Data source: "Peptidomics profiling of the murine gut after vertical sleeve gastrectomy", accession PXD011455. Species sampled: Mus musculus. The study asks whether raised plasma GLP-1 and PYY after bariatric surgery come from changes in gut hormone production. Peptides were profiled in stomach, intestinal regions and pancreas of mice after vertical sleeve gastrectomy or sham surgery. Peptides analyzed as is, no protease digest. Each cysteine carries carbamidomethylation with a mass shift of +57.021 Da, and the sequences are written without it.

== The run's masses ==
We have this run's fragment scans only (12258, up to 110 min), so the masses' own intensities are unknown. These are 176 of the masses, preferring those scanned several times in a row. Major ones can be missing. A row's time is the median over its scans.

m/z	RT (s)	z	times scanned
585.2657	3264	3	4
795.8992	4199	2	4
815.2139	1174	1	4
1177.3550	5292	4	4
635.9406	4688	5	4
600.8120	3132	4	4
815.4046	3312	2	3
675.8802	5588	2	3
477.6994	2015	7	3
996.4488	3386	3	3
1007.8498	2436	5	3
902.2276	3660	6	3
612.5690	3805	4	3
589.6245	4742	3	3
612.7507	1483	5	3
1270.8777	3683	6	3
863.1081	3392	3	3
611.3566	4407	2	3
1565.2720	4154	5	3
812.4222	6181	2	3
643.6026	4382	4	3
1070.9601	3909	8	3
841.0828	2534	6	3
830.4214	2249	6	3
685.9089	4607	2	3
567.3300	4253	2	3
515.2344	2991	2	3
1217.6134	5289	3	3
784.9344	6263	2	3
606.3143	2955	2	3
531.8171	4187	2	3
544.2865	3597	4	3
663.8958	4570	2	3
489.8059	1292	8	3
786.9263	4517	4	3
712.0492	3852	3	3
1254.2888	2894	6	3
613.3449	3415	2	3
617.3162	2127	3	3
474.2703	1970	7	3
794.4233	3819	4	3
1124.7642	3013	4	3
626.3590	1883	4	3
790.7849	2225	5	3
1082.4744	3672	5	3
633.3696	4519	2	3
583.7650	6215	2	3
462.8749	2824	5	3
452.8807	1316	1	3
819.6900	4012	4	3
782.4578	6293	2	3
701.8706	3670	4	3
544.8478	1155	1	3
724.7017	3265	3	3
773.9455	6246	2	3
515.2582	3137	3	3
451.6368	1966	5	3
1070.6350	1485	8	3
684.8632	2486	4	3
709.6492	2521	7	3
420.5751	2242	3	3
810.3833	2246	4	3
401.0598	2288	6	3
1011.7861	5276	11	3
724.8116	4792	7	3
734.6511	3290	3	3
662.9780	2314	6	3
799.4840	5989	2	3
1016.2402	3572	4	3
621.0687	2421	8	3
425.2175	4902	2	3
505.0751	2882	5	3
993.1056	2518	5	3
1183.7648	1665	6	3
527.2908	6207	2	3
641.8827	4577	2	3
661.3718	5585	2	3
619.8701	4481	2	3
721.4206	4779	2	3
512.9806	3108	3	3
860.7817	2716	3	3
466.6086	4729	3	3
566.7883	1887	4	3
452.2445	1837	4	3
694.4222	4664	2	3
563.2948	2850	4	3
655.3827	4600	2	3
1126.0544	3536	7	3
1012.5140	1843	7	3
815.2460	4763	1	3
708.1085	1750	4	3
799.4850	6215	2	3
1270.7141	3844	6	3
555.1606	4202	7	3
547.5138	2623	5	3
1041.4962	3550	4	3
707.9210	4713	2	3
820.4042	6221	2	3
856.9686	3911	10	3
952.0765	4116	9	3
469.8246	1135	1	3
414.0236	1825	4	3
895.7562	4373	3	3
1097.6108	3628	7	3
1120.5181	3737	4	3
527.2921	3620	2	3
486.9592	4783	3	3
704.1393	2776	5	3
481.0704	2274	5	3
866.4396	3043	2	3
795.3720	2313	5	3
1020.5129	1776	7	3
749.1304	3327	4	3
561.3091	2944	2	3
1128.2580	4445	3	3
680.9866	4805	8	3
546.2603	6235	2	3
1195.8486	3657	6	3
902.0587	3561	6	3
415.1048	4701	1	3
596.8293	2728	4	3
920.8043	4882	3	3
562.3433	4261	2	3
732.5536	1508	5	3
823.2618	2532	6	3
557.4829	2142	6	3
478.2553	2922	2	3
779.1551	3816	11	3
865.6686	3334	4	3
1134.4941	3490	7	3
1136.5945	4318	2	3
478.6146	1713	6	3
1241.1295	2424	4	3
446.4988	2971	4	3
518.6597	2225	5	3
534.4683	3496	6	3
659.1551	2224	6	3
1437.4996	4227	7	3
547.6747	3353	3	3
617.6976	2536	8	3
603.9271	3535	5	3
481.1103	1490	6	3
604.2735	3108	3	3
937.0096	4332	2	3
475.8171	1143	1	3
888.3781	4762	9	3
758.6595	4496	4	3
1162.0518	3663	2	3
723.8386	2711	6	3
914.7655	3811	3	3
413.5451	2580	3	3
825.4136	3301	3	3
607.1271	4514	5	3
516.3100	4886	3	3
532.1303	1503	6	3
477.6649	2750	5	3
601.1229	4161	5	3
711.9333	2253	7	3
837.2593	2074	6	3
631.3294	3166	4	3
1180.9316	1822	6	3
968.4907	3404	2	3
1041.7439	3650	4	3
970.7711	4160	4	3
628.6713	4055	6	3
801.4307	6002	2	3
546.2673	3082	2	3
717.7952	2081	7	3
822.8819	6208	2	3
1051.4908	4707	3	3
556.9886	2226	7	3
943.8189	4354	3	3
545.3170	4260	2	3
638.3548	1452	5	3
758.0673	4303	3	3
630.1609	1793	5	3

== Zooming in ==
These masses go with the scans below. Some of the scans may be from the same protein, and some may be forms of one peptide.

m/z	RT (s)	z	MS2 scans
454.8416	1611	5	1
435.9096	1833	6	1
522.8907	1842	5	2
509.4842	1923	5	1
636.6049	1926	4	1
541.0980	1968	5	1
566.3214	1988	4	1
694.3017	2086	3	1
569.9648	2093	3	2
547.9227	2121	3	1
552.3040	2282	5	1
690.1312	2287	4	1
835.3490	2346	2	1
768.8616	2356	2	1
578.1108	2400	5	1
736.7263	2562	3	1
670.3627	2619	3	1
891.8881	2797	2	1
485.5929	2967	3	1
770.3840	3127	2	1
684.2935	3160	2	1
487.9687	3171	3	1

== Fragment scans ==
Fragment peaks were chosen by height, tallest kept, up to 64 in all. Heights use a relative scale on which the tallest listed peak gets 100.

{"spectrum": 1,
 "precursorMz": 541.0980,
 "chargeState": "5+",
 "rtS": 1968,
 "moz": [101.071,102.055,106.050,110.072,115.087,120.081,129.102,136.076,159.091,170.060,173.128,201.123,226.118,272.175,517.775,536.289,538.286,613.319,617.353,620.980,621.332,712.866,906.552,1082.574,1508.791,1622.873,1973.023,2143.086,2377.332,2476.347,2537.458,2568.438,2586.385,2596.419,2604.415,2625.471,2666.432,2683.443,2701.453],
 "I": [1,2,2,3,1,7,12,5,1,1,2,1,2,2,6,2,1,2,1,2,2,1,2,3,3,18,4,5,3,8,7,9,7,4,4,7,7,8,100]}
Proposed sequence: PQIQKVKSQEREQIKSLNDKFAS - low, 60%
Source protein: Keratin, type II cytoskeletal 1 (Krt1, P04104) (or a close relative), a common contaminant, if the peptide is right
Identified fragments:
2701.453 → parent+
2568.438 → a22+
2476.347 → y21+
2586.385 → y22-H2O+
120.081 → F immonium
2604.415 → y22+
2596.419 → b22+
226.118 → b2+
102.055 → E immonium
106.050 → y1+
101.071 → Q immonium

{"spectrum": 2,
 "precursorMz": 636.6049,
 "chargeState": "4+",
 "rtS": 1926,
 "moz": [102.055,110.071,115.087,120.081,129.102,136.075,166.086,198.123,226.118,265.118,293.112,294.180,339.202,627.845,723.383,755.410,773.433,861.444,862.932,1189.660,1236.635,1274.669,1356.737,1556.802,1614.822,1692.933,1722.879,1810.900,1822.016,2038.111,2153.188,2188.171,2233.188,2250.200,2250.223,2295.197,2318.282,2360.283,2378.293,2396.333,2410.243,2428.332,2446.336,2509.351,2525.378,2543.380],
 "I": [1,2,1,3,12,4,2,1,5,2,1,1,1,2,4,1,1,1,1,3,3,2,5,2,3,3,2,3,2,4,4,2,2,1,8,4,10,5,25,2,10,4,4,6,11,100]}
Proposed sequence: PQIQKVKSQEREQIKSLNDKF - fairly high, 90%
Source protein: Keratin, type II cytoskeletal 1 (Krt1, P04104) (or a close relative), a common contaminant
Identified fragments:
2543.380 → parent+
2378.293 → b20+
2318.282 → y19+
2250.223 → b19+
226.118 → b2+
2360.283 → b20-H2O+
2446.336 → y20+
2428.332 → y20-H2O+
1189.660 → b20++
120.081 → F immonium
1692.933 → b14+
2188.171 → y18-NH3+
2233.188 → b19-NH3+
166.086 → y1+
294.180 → y2+
861.444 → y14++
339.202 → b3+
198.123 → a2+
102.055 → E immonium
773.433 → y19+++

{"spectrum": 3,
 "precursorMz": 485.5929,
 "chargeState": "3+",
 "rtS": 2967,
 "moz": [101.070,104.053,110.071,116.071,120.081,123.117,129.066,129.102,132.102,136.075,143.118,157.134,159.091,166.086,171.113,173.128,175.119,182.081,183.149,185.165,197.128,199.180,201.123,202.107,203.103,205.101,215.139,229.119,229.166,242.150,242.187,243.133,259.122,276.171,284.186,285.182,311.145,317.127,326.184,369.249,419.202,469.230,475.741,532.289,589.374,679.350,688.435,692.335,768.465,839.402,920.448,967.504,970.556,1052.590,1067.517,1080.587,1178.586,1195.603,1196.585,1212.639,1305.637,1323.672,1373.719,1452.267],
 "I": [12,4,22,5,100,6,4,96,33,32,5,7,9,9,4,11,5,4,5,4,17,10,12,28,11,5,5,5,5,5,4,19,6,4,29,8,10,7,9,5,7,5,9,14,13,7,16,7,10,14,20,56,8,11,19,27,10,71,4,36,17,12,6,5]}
Proposed sequence: KFTYRGVDLDQL - fairly high, 90%
Source protein: Small ribosomal subunit protein uS19 (Rps15, P62843)
Identified fragments:
120.081 → F immonium
1195.603 → b10+
967.504 → b8+
132.102 → y1+
136.075 → Y immonium
1080.587 → b9+
243.133 → y2-NH3+
532.289 → b9-NH3++
101.070 → Q immonium
1323.672 → b11+
201.123 → internal DL-CO
1052.590 → a9+
1178.586 → b10-NH3+
475.741 → b8-NH3++
679.350 → b5-NH3+
242.150 → y2-H2O+
229.119 → internal DL
276.171 → b2+

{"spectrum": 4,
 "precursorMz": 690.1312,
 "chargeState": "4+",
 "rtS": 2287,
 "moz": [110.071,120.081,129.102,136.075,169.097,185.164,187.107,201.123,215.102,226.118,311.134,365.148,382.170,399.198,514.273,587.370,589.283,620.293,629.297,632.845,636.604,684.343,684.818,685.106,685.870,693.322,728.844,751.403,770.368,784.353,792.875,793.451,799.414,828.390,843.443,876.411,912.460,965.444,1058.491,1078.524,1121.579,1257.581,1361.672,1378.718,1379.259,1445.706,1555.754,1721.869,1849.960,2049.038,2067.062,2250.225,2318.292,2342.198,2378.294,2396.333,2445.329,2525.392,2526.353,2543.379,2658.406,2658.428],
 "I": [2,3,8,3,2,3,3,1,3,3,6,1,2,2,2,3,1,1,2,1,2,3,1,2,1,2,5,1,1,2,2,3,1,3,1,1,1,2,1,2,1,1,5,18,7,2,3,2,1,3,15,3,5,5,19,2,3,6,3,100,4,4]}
Proposed sequence: VDPQIQKVKSQEREQIKSLNDKF - low, 60%
Source protein: Keratin, type II cytoskeletal 1 (Krt1, P04104) (or a close relative), a common contaminant, if the peptide is right
Identified fragments:
2543.379 → y21+
2525.392 → y21-H2O+
2318.292 → y19+
2658.428 → y22+
120.081 → F immonium
215.102 → b2+
2526.353 → y21-NH3+
226.118 → internal PQ
187.107 → a2+
636.604 → y21++++
1721.869 → y14+
1849.960 → y15+
685.870 → parent-NH3++++
201.123 → internal SL

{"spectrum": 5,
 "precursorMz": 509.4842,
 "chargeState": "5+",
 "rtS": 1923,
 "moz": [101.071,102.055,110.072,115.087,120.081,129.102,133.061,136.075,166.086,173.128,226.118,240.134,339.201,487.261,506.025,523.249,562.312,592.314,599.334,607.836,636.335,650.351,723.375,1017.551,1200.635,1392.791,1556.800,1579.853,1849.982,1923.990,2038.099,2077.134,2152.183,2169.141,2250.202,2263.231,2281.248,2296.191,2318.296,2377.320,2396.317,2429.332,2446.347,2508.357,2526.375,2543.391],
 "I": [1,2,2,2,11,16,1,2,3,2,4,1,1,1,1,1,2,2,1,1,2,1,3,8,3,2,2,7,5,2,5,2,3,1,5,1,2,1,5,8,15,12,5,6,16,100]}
Same neutral mass as scan 2, at another charge and at about the same time. Recurring here: scan 2's b2+, b3+, b19+, y1+, y19+ and y20+.
Proposed sequence: PQIQKVKSQEREQIKSLNDKF - high, 99%
Source protein: Keratin, type II cytoskeletal 1 (Krt1, P04104) (or a close relative), a common contaminant
Identified fragments:
2543.391 → parent+
2429.332 → y20-NH3+
120.081 → F immonium
1579.853 → b13+
2318.296 → y19+
2250.202 → b19+
2446.347 → y20+
1849.982 → y15+
226.118 → b2+
166.086 → y1+
723.375 → y6+
2077.134 → y17+
636.335 → y5+
102.055 → E immonium
650.351 → y16+++
101.071 → Q immonium
339.201 → b3+
523.249 → y4+

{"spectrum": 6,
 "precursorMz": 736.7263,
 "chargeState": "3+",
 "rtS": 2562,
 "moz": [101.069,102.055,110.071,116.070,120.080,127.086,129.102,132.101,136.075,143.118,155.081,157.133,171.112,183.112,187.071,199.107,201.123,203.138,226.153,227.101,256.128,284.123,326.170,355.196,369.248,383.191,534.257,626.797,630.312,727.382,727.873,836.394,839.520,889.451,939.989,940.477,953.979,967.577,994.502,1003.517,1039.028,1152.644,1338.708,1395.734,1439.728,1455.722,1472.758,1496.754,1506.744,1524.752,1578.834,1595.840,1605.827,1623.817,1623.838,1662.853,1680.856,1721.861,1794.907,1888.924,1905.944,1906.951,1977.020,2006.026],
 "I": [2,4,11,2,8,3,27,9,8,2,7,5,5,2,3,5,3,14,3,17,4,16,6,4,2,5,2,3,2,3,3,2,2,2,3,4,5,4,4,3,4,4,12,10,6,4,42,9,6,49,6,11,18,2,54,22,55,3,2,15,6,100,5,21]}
Proposed sequence: ALKEARVAQGQGEGEVGPEVAL - high, 99%
Source protein: NADH dehydrogenase [ubiquinone] 1 beta subcomplex subunit 7 (Ndufb7, Q9CR61)
Identified fragments:
1906.951 → b19+
1680.856 → b17+
1623.838 → b16+
1662.853 → b17-H2O+
2006.026 → b20+
1605.827 → b16-H2O+
227.101 → internal PE
284.123 → internal GPE
1888.924 → b19-H2O+
203.138 → y2+
1338.708 → b13+
1595.840 → a16+
1395.734 → b14+
132.101 → y1+
155.081 → internal GP
1506.744 → b15-H2O+
326.170 → internal PEV
383.191 → internal EVGP
157.133 → a2+
199.107 → internal PE-CO
953.979 → b19++
171.112 → internal VA
1152.644 → b11+
102.055 → E immonium
1039.028 → b21++
994.502 → b20-H2O++
127.086 → internal GP-CO
187.071 → internal GE
1003.517 → b20++
143.118 → internal VA-CO
889.451 → b18++

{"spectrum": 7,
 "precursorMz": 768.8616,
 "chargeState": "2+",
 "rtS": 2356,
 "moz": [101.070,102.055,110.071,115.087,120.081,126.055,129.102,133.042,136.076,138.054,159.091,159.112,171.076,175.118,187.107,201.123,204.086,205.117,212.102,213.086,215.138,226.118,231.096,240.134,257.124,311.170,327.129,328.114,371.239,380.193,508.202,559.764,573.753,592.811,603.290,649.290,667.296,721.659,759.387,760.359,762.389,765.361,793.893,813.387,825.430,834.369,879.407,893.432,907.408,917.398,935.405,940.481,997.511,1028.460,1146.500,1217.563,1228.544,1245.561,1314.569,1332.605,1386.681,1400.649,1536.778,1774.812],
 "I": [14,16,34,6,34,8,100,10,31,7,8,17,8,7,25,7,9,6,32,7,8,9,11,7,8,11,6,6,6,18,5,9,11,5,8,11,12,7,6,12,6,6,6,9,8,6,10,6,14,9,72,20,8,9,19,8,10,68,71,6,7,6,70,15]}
Proposed sequence: IRMSGECTPNVSVS - fairly high, 90%
Source protein: Keratin, type II cytoskeletal 1 (Krt1, P04104) (or a close relative), a common contaminant
Identified fragments:
935.405 → b8+
1314.569 → b12-H2O+
1245.561 → b11+
187.107 → y2-H2O+
1146.500 → b10+
102.055 → E immonium
907.408 → a8+
760.359 → parent-NH3++
311.170 → internal PNV
573.753 → b10++
133.042 → C(cam) immonium
1228.544 → b11-NH3+
917.398 → b8-H2O+
1332.605 → b12+
205.117 → y2+
834.369 → b7+

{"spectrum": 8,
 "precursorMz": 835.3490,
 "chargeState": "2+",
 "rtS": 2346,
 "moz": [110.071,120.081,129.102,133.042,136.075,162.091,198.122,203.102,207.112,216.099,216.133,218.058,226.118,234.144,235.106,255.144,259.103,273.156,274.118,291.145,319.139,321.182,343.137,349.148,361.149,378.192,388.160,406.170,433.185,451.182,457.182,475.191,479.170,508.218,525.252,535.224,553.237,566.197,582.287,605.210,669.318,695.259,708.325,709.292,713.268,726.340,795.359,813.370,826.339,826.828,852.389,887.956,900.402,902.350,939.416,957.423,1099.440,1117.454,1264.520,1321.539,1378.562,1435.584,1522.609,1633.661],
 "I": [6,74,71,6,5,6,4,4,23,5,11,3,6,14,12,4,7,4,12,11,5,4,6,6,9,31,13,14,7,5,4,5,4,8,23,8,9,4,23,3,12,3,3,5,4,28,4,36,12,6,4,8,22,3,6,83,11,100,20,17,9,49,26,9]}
Proposed sequence: FSGGGFCGSSGSGFGSKS - high, 99%
Source protein: Keratin, type II cytoskeletal 1 (Krt1, P04104) (or a close relative), a common contaminant
Identified fragments:
1117.454 → y12+
957.423 → y11+
120.081 → F immonium
1435.584 → y16+
813.370 → y9+
378.192 → y4+
726.340 → y8+
1522.609 → y17+
582.287 → y6+
207.112 → a2+
900.402 → y10+
1264.520 → y13+
1321.539 → y14+
234.144 → y2+
406.170 → b5+
388.160 → b5-H2O+
826.339 → parent-H2O++
274.118 → b3-H2O+
669.318 → y7+
235.106 → b2+
1099.440 → y12-H2O+
216.133 → y2-H2O+
1378.562 → y15+
553.237 → b6+
535.224 → b6-H2O+
259.103 → internal SGGG
349.148 → b4+
826.828 → parent-NH3++
133.042 → C(cam) immonium
939.416 → y11-H2O+
709.292 → y16-H2O++
319.139 → internal GGGF
273.156 → internal GSK
795.359 → y9-H2O+
255.144 → internal GSK-H2O
713.268 → b7+
708.325 → y8-H2O+
218.058 → internal CG
695.259 → b7-H2O+

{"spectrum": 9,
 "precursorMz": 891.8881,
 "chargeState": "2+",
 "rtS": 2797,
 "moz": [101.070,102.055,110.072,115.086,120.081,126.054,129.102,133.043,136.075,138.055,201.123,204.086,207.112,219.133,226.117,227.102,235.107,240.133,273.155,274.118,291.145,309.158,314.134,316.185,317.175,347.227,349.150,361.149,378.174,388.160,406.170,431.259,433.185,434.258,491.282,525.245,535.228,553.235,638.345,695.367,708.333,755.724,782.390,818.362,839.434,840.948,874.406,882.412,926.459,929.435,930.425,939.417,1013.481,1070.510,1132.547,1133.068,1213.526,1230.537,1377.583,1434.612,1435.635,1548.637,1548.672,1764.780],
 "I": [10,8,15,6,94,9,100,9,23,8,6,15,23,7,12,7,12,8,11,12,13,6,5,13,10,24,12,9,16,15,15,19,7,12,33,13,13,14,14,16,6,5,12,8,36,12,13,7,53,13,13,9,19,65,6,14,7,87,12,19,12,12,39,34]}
Relative to scan 8, this peptide measures about 113.08 Da heavier. Shared peaks include that scan's b2+, b4+, b5+ and b6+. Shifted by that mass: that scan's y2+ to 347.227 (y3+ here), y4+ to 491.282 (y5+ here), y6+ to 695.367 (y7+ here), y7+ to 782.390 (y8+ here), y8+ to 839.434 (y9+ here).
Proposed sequence: FSGGGFCGSSGSGFGSKSL - high, 99%
Source protein: Keratin, type II cytoskeletal 1 (Krt1, P04104) (or a close relative), a common contaminant
Identified fragments:
120.081 → F immonium
1230.537 → y13+
1070.510 → y12+
926.459 → y10+
1548.672 → y17+
839.434 → y9+
491.282 → y5+
347.227 → y3+
207.112 → a2+
1434.612 → y15+
1013.481 → y11+
378.174 → a5+
695.367 → y7+
388.160 → b5-H2O+
406.170 → b5+
553.235 → b6+
638.345 → y6+
525.245 → a6+
535.228 → b6-H2O+
1377.583 → y14+
349.150 → b4+
274.118 → b3-H2O+
434.258 → y4+
235.107 → b2+
782.390 → y8+
273.155 → internal GSK
133.043 → C(cam) immonium
818.362 → y18++
219.133 → y2+
1213.526 → y13-NH3+
201.123 → y2-H2O+

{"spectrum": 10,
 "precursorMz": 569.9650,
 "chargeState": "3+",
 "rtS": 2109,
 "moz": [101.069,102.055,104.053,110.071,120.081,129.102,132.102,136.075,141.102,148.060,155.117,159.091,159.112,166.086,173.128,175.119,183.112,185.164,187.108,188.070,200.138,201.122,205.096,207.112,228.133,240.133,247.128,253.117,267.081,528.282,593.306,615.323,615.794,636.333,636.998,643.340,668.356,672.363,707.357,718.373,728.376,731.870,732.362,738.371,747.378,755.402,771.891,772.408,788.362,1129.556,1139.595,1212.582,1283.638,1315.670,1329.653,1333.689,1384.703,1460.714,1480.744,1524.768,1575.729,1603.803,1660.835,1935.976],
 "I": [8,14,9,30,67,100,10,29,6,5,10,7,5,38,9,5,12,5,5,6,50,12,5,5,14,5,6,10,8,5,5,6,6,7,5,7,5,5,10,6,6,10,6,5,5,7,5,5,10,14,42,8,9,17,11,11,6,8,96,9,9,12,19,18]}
Proposed sequence: NLGGGRSISKSVAGGGGSF - low, 60%
Source protein: Keratin, type II cytoskeletal 1 (Krt1, P04104) (or a close relative), a common contaminant, if the peptide is right
Identified fragments:
1480.744 → y17+
120.081 → F immonium
200.138 → a2+
1139.595 → b12-NH3+
166.086 → y1+
228.133 → b2+
731.870 → y17-H2O++
253.117 → y2+
1524.768 → b18-H2O+
755.402 → b8+
732.362 → y17-NH3++
728.376 → b17++
771.891 → b18++

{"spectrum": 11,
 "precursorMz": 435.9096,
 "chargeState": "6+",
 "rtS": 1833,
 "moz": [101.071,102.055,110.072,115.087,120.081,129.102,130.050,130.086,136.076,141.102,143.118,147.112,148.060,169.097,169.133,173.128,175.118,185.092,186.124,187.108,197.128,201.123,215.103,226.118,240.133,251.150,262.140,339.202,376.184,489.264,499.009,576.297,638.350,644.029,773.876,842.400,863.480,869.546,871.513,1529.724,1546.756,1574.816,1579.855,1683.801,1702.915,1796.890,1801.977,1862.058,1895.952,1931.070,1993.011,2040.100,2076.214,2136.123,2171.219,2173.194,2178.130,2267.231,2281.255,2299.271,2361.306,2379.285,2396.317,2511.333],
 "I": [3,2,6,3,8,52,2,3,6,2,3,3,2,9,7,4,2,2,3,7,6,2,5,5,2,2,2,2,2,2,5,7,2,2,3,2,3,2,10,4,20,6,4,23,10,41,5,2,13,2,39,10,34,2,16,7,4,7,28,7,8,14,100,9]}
Proposed sequence: VDPQIQKVKSQEREQIKSLNDK - high, 99%
Source protein: Keratin, type II cytoskeletal 1 (Krt1, P04104) (or a close relative), a common contaminant
Identified fragments:
2396.317 → y20+
129.102 → y1-H2O+
2281.255 → y19-H2O+
2171.219 → y18+
2379.285 → y20-NH3+
1702.915 → y14+
2040.100 → y17-H2O+
2511.333 → y21+
2299.271 → y19+
187.108 → a2+
576.297 → y5+
1574.816 → y13+
215.103 → b2+
1801.977 → y15+
147.112 → y1+
101.071 → Q immonium
130.086 → y1-NH3+
376.184 → y3+
489.264 → y4+
339.202 → internal PQI
102.055 → E immonium
644.029 → y16+++
262.140 → y2+

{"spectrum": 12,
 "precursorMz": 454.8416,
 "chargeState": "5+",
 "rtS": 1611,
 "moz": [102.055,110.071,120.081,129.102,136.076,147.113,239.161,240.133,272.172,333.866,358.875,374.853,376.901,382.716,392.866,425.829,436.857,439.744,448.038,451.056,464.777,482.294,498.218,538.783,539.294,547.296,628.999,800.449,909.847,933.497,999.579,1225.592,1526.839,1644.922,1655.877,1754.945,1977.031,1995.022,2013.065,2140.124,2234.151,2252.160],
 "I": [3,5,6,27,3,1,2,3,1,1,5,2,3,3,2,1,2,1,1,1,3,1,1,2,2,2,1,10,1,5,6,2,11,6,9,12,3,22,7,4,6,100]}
Proposed sequence: EKEEVEFRSHAKFAGPRPR - fairly high, 90%
Source protein: Gastric inhibitory polypeptide (Gip, P48756)
Identified fragments:
1995.022 → y17-H2O+
1754.945 → y15+
1526.839 → y13+
800.449 → y7+
1655.877 → y14+
2013.065 → y17+
120.081 → F immonium
999.579 → y9+
110.071 → H immonium
933.497 → y16-H2O++
464.777 → y8++
102.055 → a1+
240.133 → b2-H2O+
333.866 → y9+++
498.218 → b4-H2O+
272.172 → y2+

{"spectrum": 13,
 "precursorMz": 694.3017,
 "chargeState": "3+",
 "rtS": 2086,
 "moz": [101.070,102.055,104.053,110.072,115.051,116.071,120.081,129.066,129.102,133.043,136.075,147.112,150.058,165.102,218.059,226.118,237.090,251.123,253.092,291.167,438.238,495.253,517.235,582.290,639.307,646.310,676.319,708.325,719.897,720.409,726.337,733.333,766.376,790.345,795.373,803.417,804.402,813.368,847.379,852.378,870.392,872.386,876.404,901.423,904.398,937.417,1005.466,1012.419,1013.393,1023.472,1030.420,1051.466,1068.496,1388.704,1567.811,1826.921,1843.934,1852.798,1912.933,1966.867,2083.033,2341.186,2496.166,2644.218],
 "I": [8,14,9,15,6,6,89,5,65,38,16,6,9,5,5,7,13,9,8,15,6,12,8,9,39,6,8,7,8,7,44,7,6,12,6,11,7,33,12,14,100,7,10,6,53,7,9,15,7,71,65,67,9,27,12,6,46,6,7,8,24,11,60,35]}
Proposed sequence: GGGGGGRFSGGGFCGSSGSGFGSK - high, 99%
Source protein: Keratin, type II cytoskeletal 1 (Krt1, P04104) (or a close relative), a common contaminant
Identified fragments:
870.392 → y10+
120.081 → F immonium
1023.472 → a13+
1051.466 → b13+
129.102 → y1-H2O+
1030.420 → y11+
904.398 → b12+
726.337 → y8+
639.307 → y7+
133.043 → C(cam) immonium
813.368 → y9+
291.167 → y3+
852.378 → y10-H2O+
847.379 → b11+
495.253 → y5+
790.345 → b10+
876.404 → a12+
582.290 → y6+
517.235 → b13-H2O++
733.333 → b9+
708.325 → y8-H2O+
1013.393 → y11-NH3+
438.238 → y4+
646.310 → b8+
147.112 → y1+
115.051 → b2+
1852.798 → y20+
218.059 → internal CG

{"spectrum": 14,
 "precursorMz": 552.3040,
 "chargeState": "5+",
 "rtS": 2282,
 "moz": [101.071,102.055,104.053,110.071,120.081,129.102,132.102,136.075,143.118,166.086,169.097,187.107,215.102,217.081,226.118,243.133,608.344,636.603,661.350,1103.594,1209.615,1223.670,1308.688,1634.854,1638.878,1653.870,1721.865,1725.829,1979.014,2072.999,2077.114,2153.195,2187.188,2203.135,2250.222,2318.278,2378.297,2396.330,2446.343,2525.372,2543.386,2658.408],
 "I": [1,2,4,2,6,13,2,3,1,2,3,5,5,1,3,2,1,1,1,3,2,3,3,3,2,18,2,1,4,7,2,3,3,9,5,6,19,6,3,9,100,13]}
Against scan 11, this peptide measures about 147.07 Da heavier. Shared peaks include scan 11's b2+. Shifted by that mass: that scan's y13+ to 1721.865 (y14+ here), y18+ to 2318.278 (y19+ here), y19+ to 2446.343 (y20+ here), y20+ to 2543.386 (y21+ here), y21+ to 2658.408 (y22+ here).
Proposed sequence: VDPQIQKVKSQEREQIKSLNDKF - fairly high, 90%
Source protein: Keratin, type II cytoskeletal 1 (Krt1, P04104) (or a close relative), a common contaminant
Identified fragments:
2543.386 → y21+
2658.408 → y22+
2525.372 → y21-H2O+
120.081 → F immonium
2318.278 → y19+
215.102 → b2+
187.107 → a2+
226.118 → internal PQ
1634.854 → y13+
2446.343 → y20+
1223.670 → y20++
2187.188 → y18-H2O+
1721.865 → y14+
2077.114 → y17+
102.055 → E immonium
166.086 → y1+
101.071 → Q immonium

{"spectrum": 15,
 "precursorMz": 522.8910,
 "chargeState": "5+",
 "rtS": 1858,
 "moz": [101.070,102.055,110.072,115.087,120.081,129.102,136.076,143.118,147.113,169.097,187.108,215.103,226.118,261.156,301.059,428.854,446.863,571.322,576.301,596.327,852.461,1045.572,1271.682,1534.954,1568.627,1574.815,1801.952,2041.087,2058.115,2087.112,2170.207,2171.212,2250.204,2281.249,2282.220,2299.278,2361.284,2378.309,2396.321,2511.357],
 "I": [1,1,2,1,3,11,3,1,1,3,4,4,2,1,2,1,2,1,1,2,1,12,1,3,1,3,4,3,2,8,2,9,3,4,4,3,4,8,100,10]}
Same neutral mass as scan 11, at another charge and at about the same time. The peaks in common include scan 11's b2+, y1+, y5+, y13+, y18+, y19+, y20+ and y21+.
Proposed sequence: VDPQIQKVKSQEREQIKSLNDK - fairly high, 90%
Source protein: Keratin, type II cytoskeletal 1 (Krt1, P04104) (or a close relative), a common contaminant
Identified fragments:
2396.321 → y20+
129.102 → y1-H2O+
2511.357 → y21+
2171.212 → y18+
2378.309 → y20-H2O+
2281.249 → y19-H2O+
187.108 → a2+
215.103 → b2+
2282.220 → y19-NH3+
1574.815 → y13+
2299.278 → y19+
2041.087 → y17-NH3+
226.118 → internal PQ
2058.115 → y17+
576.301 → y5+
101.070 → Q immonium
102.055 → E immonium
147.113 → y1+

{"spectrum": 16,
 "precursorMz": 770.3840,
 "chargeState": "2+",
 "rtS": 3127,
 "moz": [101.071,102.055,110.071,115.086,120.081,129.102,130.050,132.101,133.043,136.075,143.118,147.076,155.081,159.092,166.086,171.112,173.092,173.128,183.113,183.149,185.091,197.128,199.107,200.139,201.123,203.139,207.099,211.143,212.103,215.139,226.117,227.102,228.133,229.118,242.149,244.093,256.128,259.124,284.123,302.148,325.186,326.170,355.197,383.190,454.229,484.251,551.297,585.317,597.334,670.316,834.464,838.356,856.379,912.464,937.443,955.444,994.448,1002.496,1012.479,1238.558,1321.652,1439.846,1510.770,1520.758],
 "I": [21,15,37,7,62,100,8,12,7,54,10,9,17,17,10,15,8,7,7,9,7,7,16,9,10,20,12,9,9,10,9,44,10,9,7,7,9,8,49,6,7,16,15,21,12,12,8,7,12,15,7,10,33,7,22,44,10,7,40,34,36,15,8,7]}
Compared with scan 6, the neutral mass is about 668.40 Da lighter. Shared peaks include scan 6's y1+ and y2+. Moved by the same mass: that scan's b11+ to 484.251 (b5+ here), b13+ to 670.316 (b7+ here), b16+ to 955.444 (b10+ here), b19+ to 1238.558 (b13+ here).
Proposed sequence: VAQGQGEGEVGPEVAL - high, 99%
Source protein: NADH dehydrogenase [ubiquinone] 1 beta subcomplex subunit 7 (Ndufb7, Q9CR61)
Identified fragments:
284.123 → internal GPE
955.444 → b10+
1012.479 → b11+
1238.558 → b13+
856.379 → b9+
937.443 → b10-H2O+
383.190 → internal EVGP
101.071 → Q immonium
203.139 → y2+
326.170 → internal PEV
670.316 → b7+
171.112 → b2+
102.055 → E immonium
484.251 → b5+
132.101 → y1+
994.448 → b11-H2O+
838.356 → b9-H2O+
143.118 → a2+
585.317 → y6+
244.093 → internal GEG

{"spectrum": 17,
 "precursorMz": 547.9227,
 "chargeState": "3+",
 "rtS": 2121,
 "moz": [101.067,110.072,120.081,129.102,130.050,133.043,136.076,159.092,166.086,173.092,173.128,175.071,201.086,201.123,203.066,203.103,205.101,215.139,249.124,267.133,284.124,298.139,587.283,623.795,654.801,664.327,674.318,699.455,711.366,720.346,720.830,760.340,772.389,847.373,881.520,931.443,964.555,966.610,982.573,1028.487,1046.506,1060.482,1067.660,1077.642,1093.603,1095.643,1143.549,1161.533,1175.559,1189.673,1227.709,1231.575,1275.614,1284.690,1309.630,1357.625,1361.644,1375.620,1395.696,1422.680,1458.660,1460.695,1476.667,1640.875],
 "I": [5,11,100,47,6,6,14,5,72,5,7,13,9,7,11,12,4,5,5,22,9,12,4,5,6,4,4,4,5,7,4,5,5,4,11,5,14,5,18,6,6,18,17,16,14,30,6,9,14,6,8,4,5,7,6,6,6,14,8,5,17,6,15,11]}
Proposed sequence: DSICQRSKAEAETF - high, 99%
Source protein: Keratin, type II cytoskeletal 1 (Krt1, P04104) (or a close relative), a common contaminant
Identified fragments:
120.081 → F immonium
166.086 → y1+
267.133 → y2+
1458.660 → b13-H2O+
1476.667 → b13+
1375.620 → b12+
1175.559 → b10+
175.071 → a2+
298.139 → b3-H2O+
203.066 → b2+
201.086 → internal AE
720.346 → y12++
201.123 → internal SI
173.128 → internal SI-CO
1028.487 → b9-H2O+
654.801 → y11-H2O++
133.043 → C(cam) immonium
1357.625 → b12-H2O+
1046.506 → b9+
1422.680 → y12-NH3+
249.124 → y2-H2O+
760.340 → b6+
173.092 → internal AE-CO
623.795 → b11++
847.373 → b7+

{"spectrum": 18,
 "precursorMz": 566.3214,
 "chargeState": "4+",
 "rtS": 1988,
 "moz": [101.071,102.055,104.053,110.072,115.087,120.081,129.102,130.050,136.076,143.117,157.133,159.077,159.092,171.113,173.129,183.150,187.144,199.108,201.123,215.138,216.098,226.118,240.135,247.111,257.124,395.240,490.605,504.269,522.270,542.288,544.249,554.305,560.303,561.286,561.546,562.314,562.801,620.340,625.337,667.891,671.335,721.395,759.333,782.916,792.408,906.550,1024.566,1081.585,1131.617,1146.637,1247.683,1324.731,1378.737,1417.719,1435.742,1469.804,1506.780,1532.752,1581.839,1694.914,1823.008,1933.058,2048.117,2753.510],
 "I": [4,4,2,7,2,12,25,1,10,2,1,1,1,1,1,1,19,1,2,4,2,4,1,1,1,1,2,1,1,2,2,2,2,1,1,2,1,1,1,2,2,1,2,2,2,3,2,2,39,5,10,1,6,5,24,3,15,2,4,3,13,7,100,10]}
Proposed sequence: TLPQKIQELKASQDKHREL - fairly high, 85%
Source protein: Acylcarnitine hydrolase (Ces2c, Q91WG0)
Identified fragments:
2048.117 → y17+
187.144 → a2+
1823.008 → y15+
1933.058 → y16-H2O+
110.072 → H immonium
1581.839 → y13+
101.071 → Q immonium
226.118 → internal PQ
215.138 → b2+
102.055 → E immonium
1694.914 → y14+
554.305 → y4+
1024.566 → y17++
216.098 → internal SQ
159.077 → internal AS
1324.731 → y11+

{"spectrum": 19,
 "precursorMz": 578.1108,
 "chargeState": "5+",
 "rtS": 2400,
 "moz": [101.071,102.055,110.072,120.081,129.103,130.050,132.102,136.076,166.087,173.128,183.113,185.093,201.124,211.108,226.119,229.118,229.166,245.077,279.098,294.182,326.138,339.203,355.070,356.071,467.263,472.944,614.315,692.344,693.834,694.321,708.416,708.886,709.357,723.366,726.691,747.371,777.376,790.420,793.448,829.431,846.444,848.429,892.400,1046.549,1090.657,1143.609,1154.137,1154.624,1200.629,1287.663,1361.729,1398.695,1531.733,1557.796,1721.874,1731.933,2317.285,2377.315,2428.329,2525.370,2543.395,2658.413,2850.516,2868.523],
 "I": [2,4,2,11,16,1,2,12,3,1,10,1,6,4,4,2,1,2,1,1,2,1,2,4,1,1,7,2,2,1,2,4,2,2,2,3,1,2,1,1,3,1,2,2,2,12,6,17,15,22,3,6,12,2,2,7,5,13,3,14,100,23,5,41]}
Compared with scan 14, the neutral mass is about 129.03 Da heavier. Recurring here: that scan's y1+, y14+, y21+ and y22+.
Proposed sequence: EVDPQIQKVKSQEREQIKSLNDKF - fairly high, 90%
Source protein: Keratin, type II cytoskeletal 1 (Krt1, P04104) (or a close relative), a common contaminant
Identified fragments:
2543.395 → y21+
2658.413 → y22+
2525.370 → y21-H2O+
120.081 → F immonium
201.124 → a2+
211.108 → b2-H2O+
102.055 → a1+
166.087 → y1+
2428.329 → y20-H2O+
326.138 → b3-H2O+
1721.874 → y14+
101.071 → Q immonium
229.118 → b2+
723.366 → y6+
339.203 → internal PQI
467.263 → internal PQIQ
294.182 → y2+

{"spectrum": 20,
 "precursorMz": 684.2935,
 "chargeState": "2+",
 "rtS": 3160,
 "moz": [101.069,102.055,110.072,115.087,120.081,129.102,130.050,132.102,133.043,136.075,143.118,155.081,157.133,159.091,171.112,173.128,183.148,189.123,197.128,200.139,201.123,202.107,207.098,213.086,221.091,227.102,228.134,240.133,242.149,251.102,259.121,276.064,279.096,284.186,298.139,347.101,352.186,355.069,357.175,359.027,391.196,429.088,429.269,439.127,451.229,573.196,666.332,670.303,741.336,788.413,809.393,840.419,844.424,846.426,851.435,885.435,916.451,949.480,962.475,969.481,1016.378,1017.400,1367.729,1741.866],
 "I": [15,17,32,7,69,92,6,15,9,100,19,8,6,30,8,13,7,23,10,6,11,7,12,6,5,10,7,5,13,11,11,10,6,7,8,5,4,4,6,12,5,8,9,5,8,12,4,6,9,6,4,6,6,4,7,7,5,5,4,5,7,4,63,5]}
Proposed sequence: LQDSPEACDYGL - high, 99%
Source protein: Glutathione S-transferase omega-1 (Gsto1, O09131)
Identified fragments:
136.075 → Y immonium
189.123 → y2+
102.055 → E immonium
132.102 → y1+
101.069 → Q immonium
242.149 → b2+
573.196 → internal PEACD
133.043 → C(cam) immonium
741.336 → b7+
171.112 → y2-H2O+
298.139 → internal PEA
357.175 → b3+
670.303 → b6+
439.127 → internal CDY
347.101 → internal ACD
352.186 → y3+

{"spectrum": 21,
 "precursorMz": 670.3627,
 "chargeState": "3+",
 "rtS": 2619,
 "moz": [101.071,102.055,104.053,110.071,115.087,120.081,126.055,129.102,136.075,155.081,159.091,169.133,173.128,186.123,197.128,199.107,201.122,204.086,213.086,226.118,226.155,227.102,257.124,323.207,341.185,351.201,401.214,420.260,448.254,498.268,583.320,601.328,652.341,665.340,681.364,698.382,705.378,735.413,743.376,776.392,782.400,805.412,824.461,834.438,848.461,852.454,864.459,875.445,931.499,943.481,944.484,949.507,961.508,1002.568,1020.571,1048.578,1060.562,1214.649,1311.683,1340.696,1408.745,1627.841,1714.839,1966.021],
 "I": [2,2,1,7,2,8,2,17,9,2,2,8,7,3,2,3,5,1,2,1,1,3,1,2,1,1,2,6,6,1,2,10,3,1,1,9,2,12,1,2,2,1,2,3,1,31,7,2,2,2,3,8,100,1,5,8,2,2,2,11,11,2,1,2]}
Proposed sequence: SLGKGSAPPGPVPEGQIRVY - fairly high, 90%
Source protein: Glutathione S-transferase omega-1 (Gsto1, O09131)
Identified fragments:
961.508 → y8+
852.454 → b10+
735.413 → y6+
1408.745 → y13+
601.328 → b7+
136.075 → Y immonium
698.382 → b8+
169.133 → internal PV-CO
1048.578 → b12+
949.507 → b11+
173.128 → a2+
864.459 → y7+
448.254 → internal PPGPV
201.122 → b2+
199.107 → internal PE-CO
227.102 → internal PE
186.123 → internal GK
834.438 → b10-H2O+
944.484 → y8-NH3+
583.320 → b7-H2O+
102.055 → E immonium
197.128 → internal PV
101.071 → Q immonium
824.461 → a10+
155.081 → internal PG
931.499 → b11-H2O+
1214.649 → y11+
681.364 → internal PEGQIR
351.201 → internal PGPV
341.185 → b8-NH3++

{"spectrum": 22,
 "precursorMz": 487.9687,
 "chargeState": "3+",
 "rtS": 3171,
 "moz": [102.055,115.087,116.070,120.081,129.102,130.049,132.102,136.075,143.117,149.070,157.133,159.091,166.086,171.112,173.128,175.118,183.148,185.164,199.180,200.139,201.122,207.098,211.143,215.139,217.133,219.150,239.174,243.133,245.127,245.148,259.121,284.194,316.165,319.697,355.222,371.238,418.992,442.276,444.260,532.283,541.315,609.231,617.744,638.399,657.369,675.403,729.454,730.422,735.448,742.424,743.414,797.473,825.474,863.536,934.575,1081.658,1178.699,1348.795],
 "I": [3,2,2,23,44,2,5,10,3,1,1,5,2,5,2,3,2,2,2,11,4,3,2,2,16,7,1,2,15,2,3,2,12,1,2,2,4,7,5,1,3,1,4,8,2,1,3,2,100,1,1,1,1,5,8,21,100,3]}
Proposed sequence: LGIPFAKPPVGPLR - high, 99%
Source protein: Acylcarnitine hydrolase (Ces2c, Q91WG0) (or a close relative)
Identified fragments:
1178.699 → y11+
735.448 → y7+
120.081 → F immonium
1081.658 → y10+
217.133 → internal PF-CO
245.127 → internal PF
316.165 → internal PFA
200.139 → internal AK
934.575 → y9+
638.399 → y6+
442.276 → y4+
444.260 → internal PFAK
171.112 → b2+
863.536 → y8+
541.315 → internal PFAKP
143.117 → a2+
175.118 → y1+
1348.795 → y13+
183.148 → internal IP-CO
355.222 → b7-H2O++
211.143 → internal IP
284.194 → b3+
319.697 → y6++

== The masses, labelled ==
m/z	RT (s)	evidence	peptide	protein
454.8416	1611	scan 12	EKEEVEFRSHAKFAGPRPR	Gip
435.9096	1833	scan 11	VDPQIQKVKSQEREQIKSLNDK	Krt1 (or a close relative), a contaminant
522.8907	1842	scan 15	VDPQIQKVKSQEREQIKSLNDK	Krt1 (or a close relative), a contaminant
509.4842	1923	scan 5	PQIQKVKSQEREQIKSLNDKF	Krt1 (or a close relative), a contaminant
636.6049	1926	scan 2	PQIQKVKSQEREQIKSLNDKF	Krt1 (or a close relative), a contaminant
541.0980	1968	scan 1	PQIQKVKSQEREQIKSLNDKFAS (uncertain)	Krt1 (or a close relative), a contaminant, if the peptide is right
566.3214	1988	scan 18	TLPQKIQELKASQDKHREL	Ces2c
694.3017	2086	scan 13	GGGGGGRFSGGGFCGSSGSGFGSK	Krt1 (or a close relative), a contaminant
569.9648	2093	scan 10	NLGGGRSISKSVAGGGGSF (uncertain)	Krt1 (or a close relative), a contaminant, if the peptide is right
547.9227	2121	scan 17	DSICQRSKAEAETF	Krt1 (or a close relative), a contaminant
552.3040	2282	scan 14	VDPQIQKVKSQEREQIKSLNDKF	Krt1 (or a close relative), a contaminant
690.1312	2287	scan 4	VDPQIQKVKSQEREQIKSLNDKF (uncertain)	Krt1 (or a close relative), a contaminant, if the peptide is right
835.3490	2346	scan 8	FSGGGFCGSSGSGFGSKS	Krt1 (or a close relative), a contaminant
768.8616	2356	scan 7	IRMSGECTPNVSVS	Krt1 (or a close relative), a contaminant
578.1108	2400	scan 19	EVDPQIQKVKSQEREQIKSLNDKF	Krt1 (or a close relative), a contaminant
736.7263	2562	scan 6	ALKEARVAQGQGEGEVGPEVAL	Ndufb7
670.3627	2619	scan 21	SLGKGSAPPGPVPEGQIRVY	Gsto1
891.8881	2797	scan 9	FSGGGFCGSSGSGFGSKSL	Krt1 (or a close relative), a contaminant
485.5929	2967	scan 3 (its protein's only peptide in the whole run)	KFTYRGVDLDQL	Rps15 (rests on one peptide)
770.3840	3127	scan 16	VAQGQGEGEVGPEVAL	Ndufb7
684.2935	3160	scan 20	LQDSPEACDYGL	Gsto1
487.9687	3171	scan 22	LGIPFAKPPVGPLR	Ces2c (or a close relative)

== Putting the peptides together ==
- Scans 2, 5, 7, 8, 9, 11, 13, 14, 15, 17 and 19: 9 peptides of Keratin, type II cytoskeletal 1 (Krt1, P04104), a common contaminant. These scans cover residues 43-68, 176-199, 367-380 and 499-512 of its 637 residues. Scans 1, 4 and 10 may belong here too.
- Scans 6 and 16: 2 peptides of NADH dehydrogenase [ubiquinone] 1 beta subcomplex subunit 7 (Ndufb7, Q9CR61). These scans cover residues 116-137 of its 137 residues.
- Scans 18 and 22: 2 peptides of Acylcarnitine hydrolase (Ces2c, Q91WG0). These scans cover residues 61-74 and 543-561 of its 561 residues. 1 of the peptides could also come from a close relative.
- Scans 20 and 21: 2 peptides of Glutathione S-transferase omega-1 (Gsto1, O09131). These scans cover residues 8-27 and 229-240 of its 240 residues.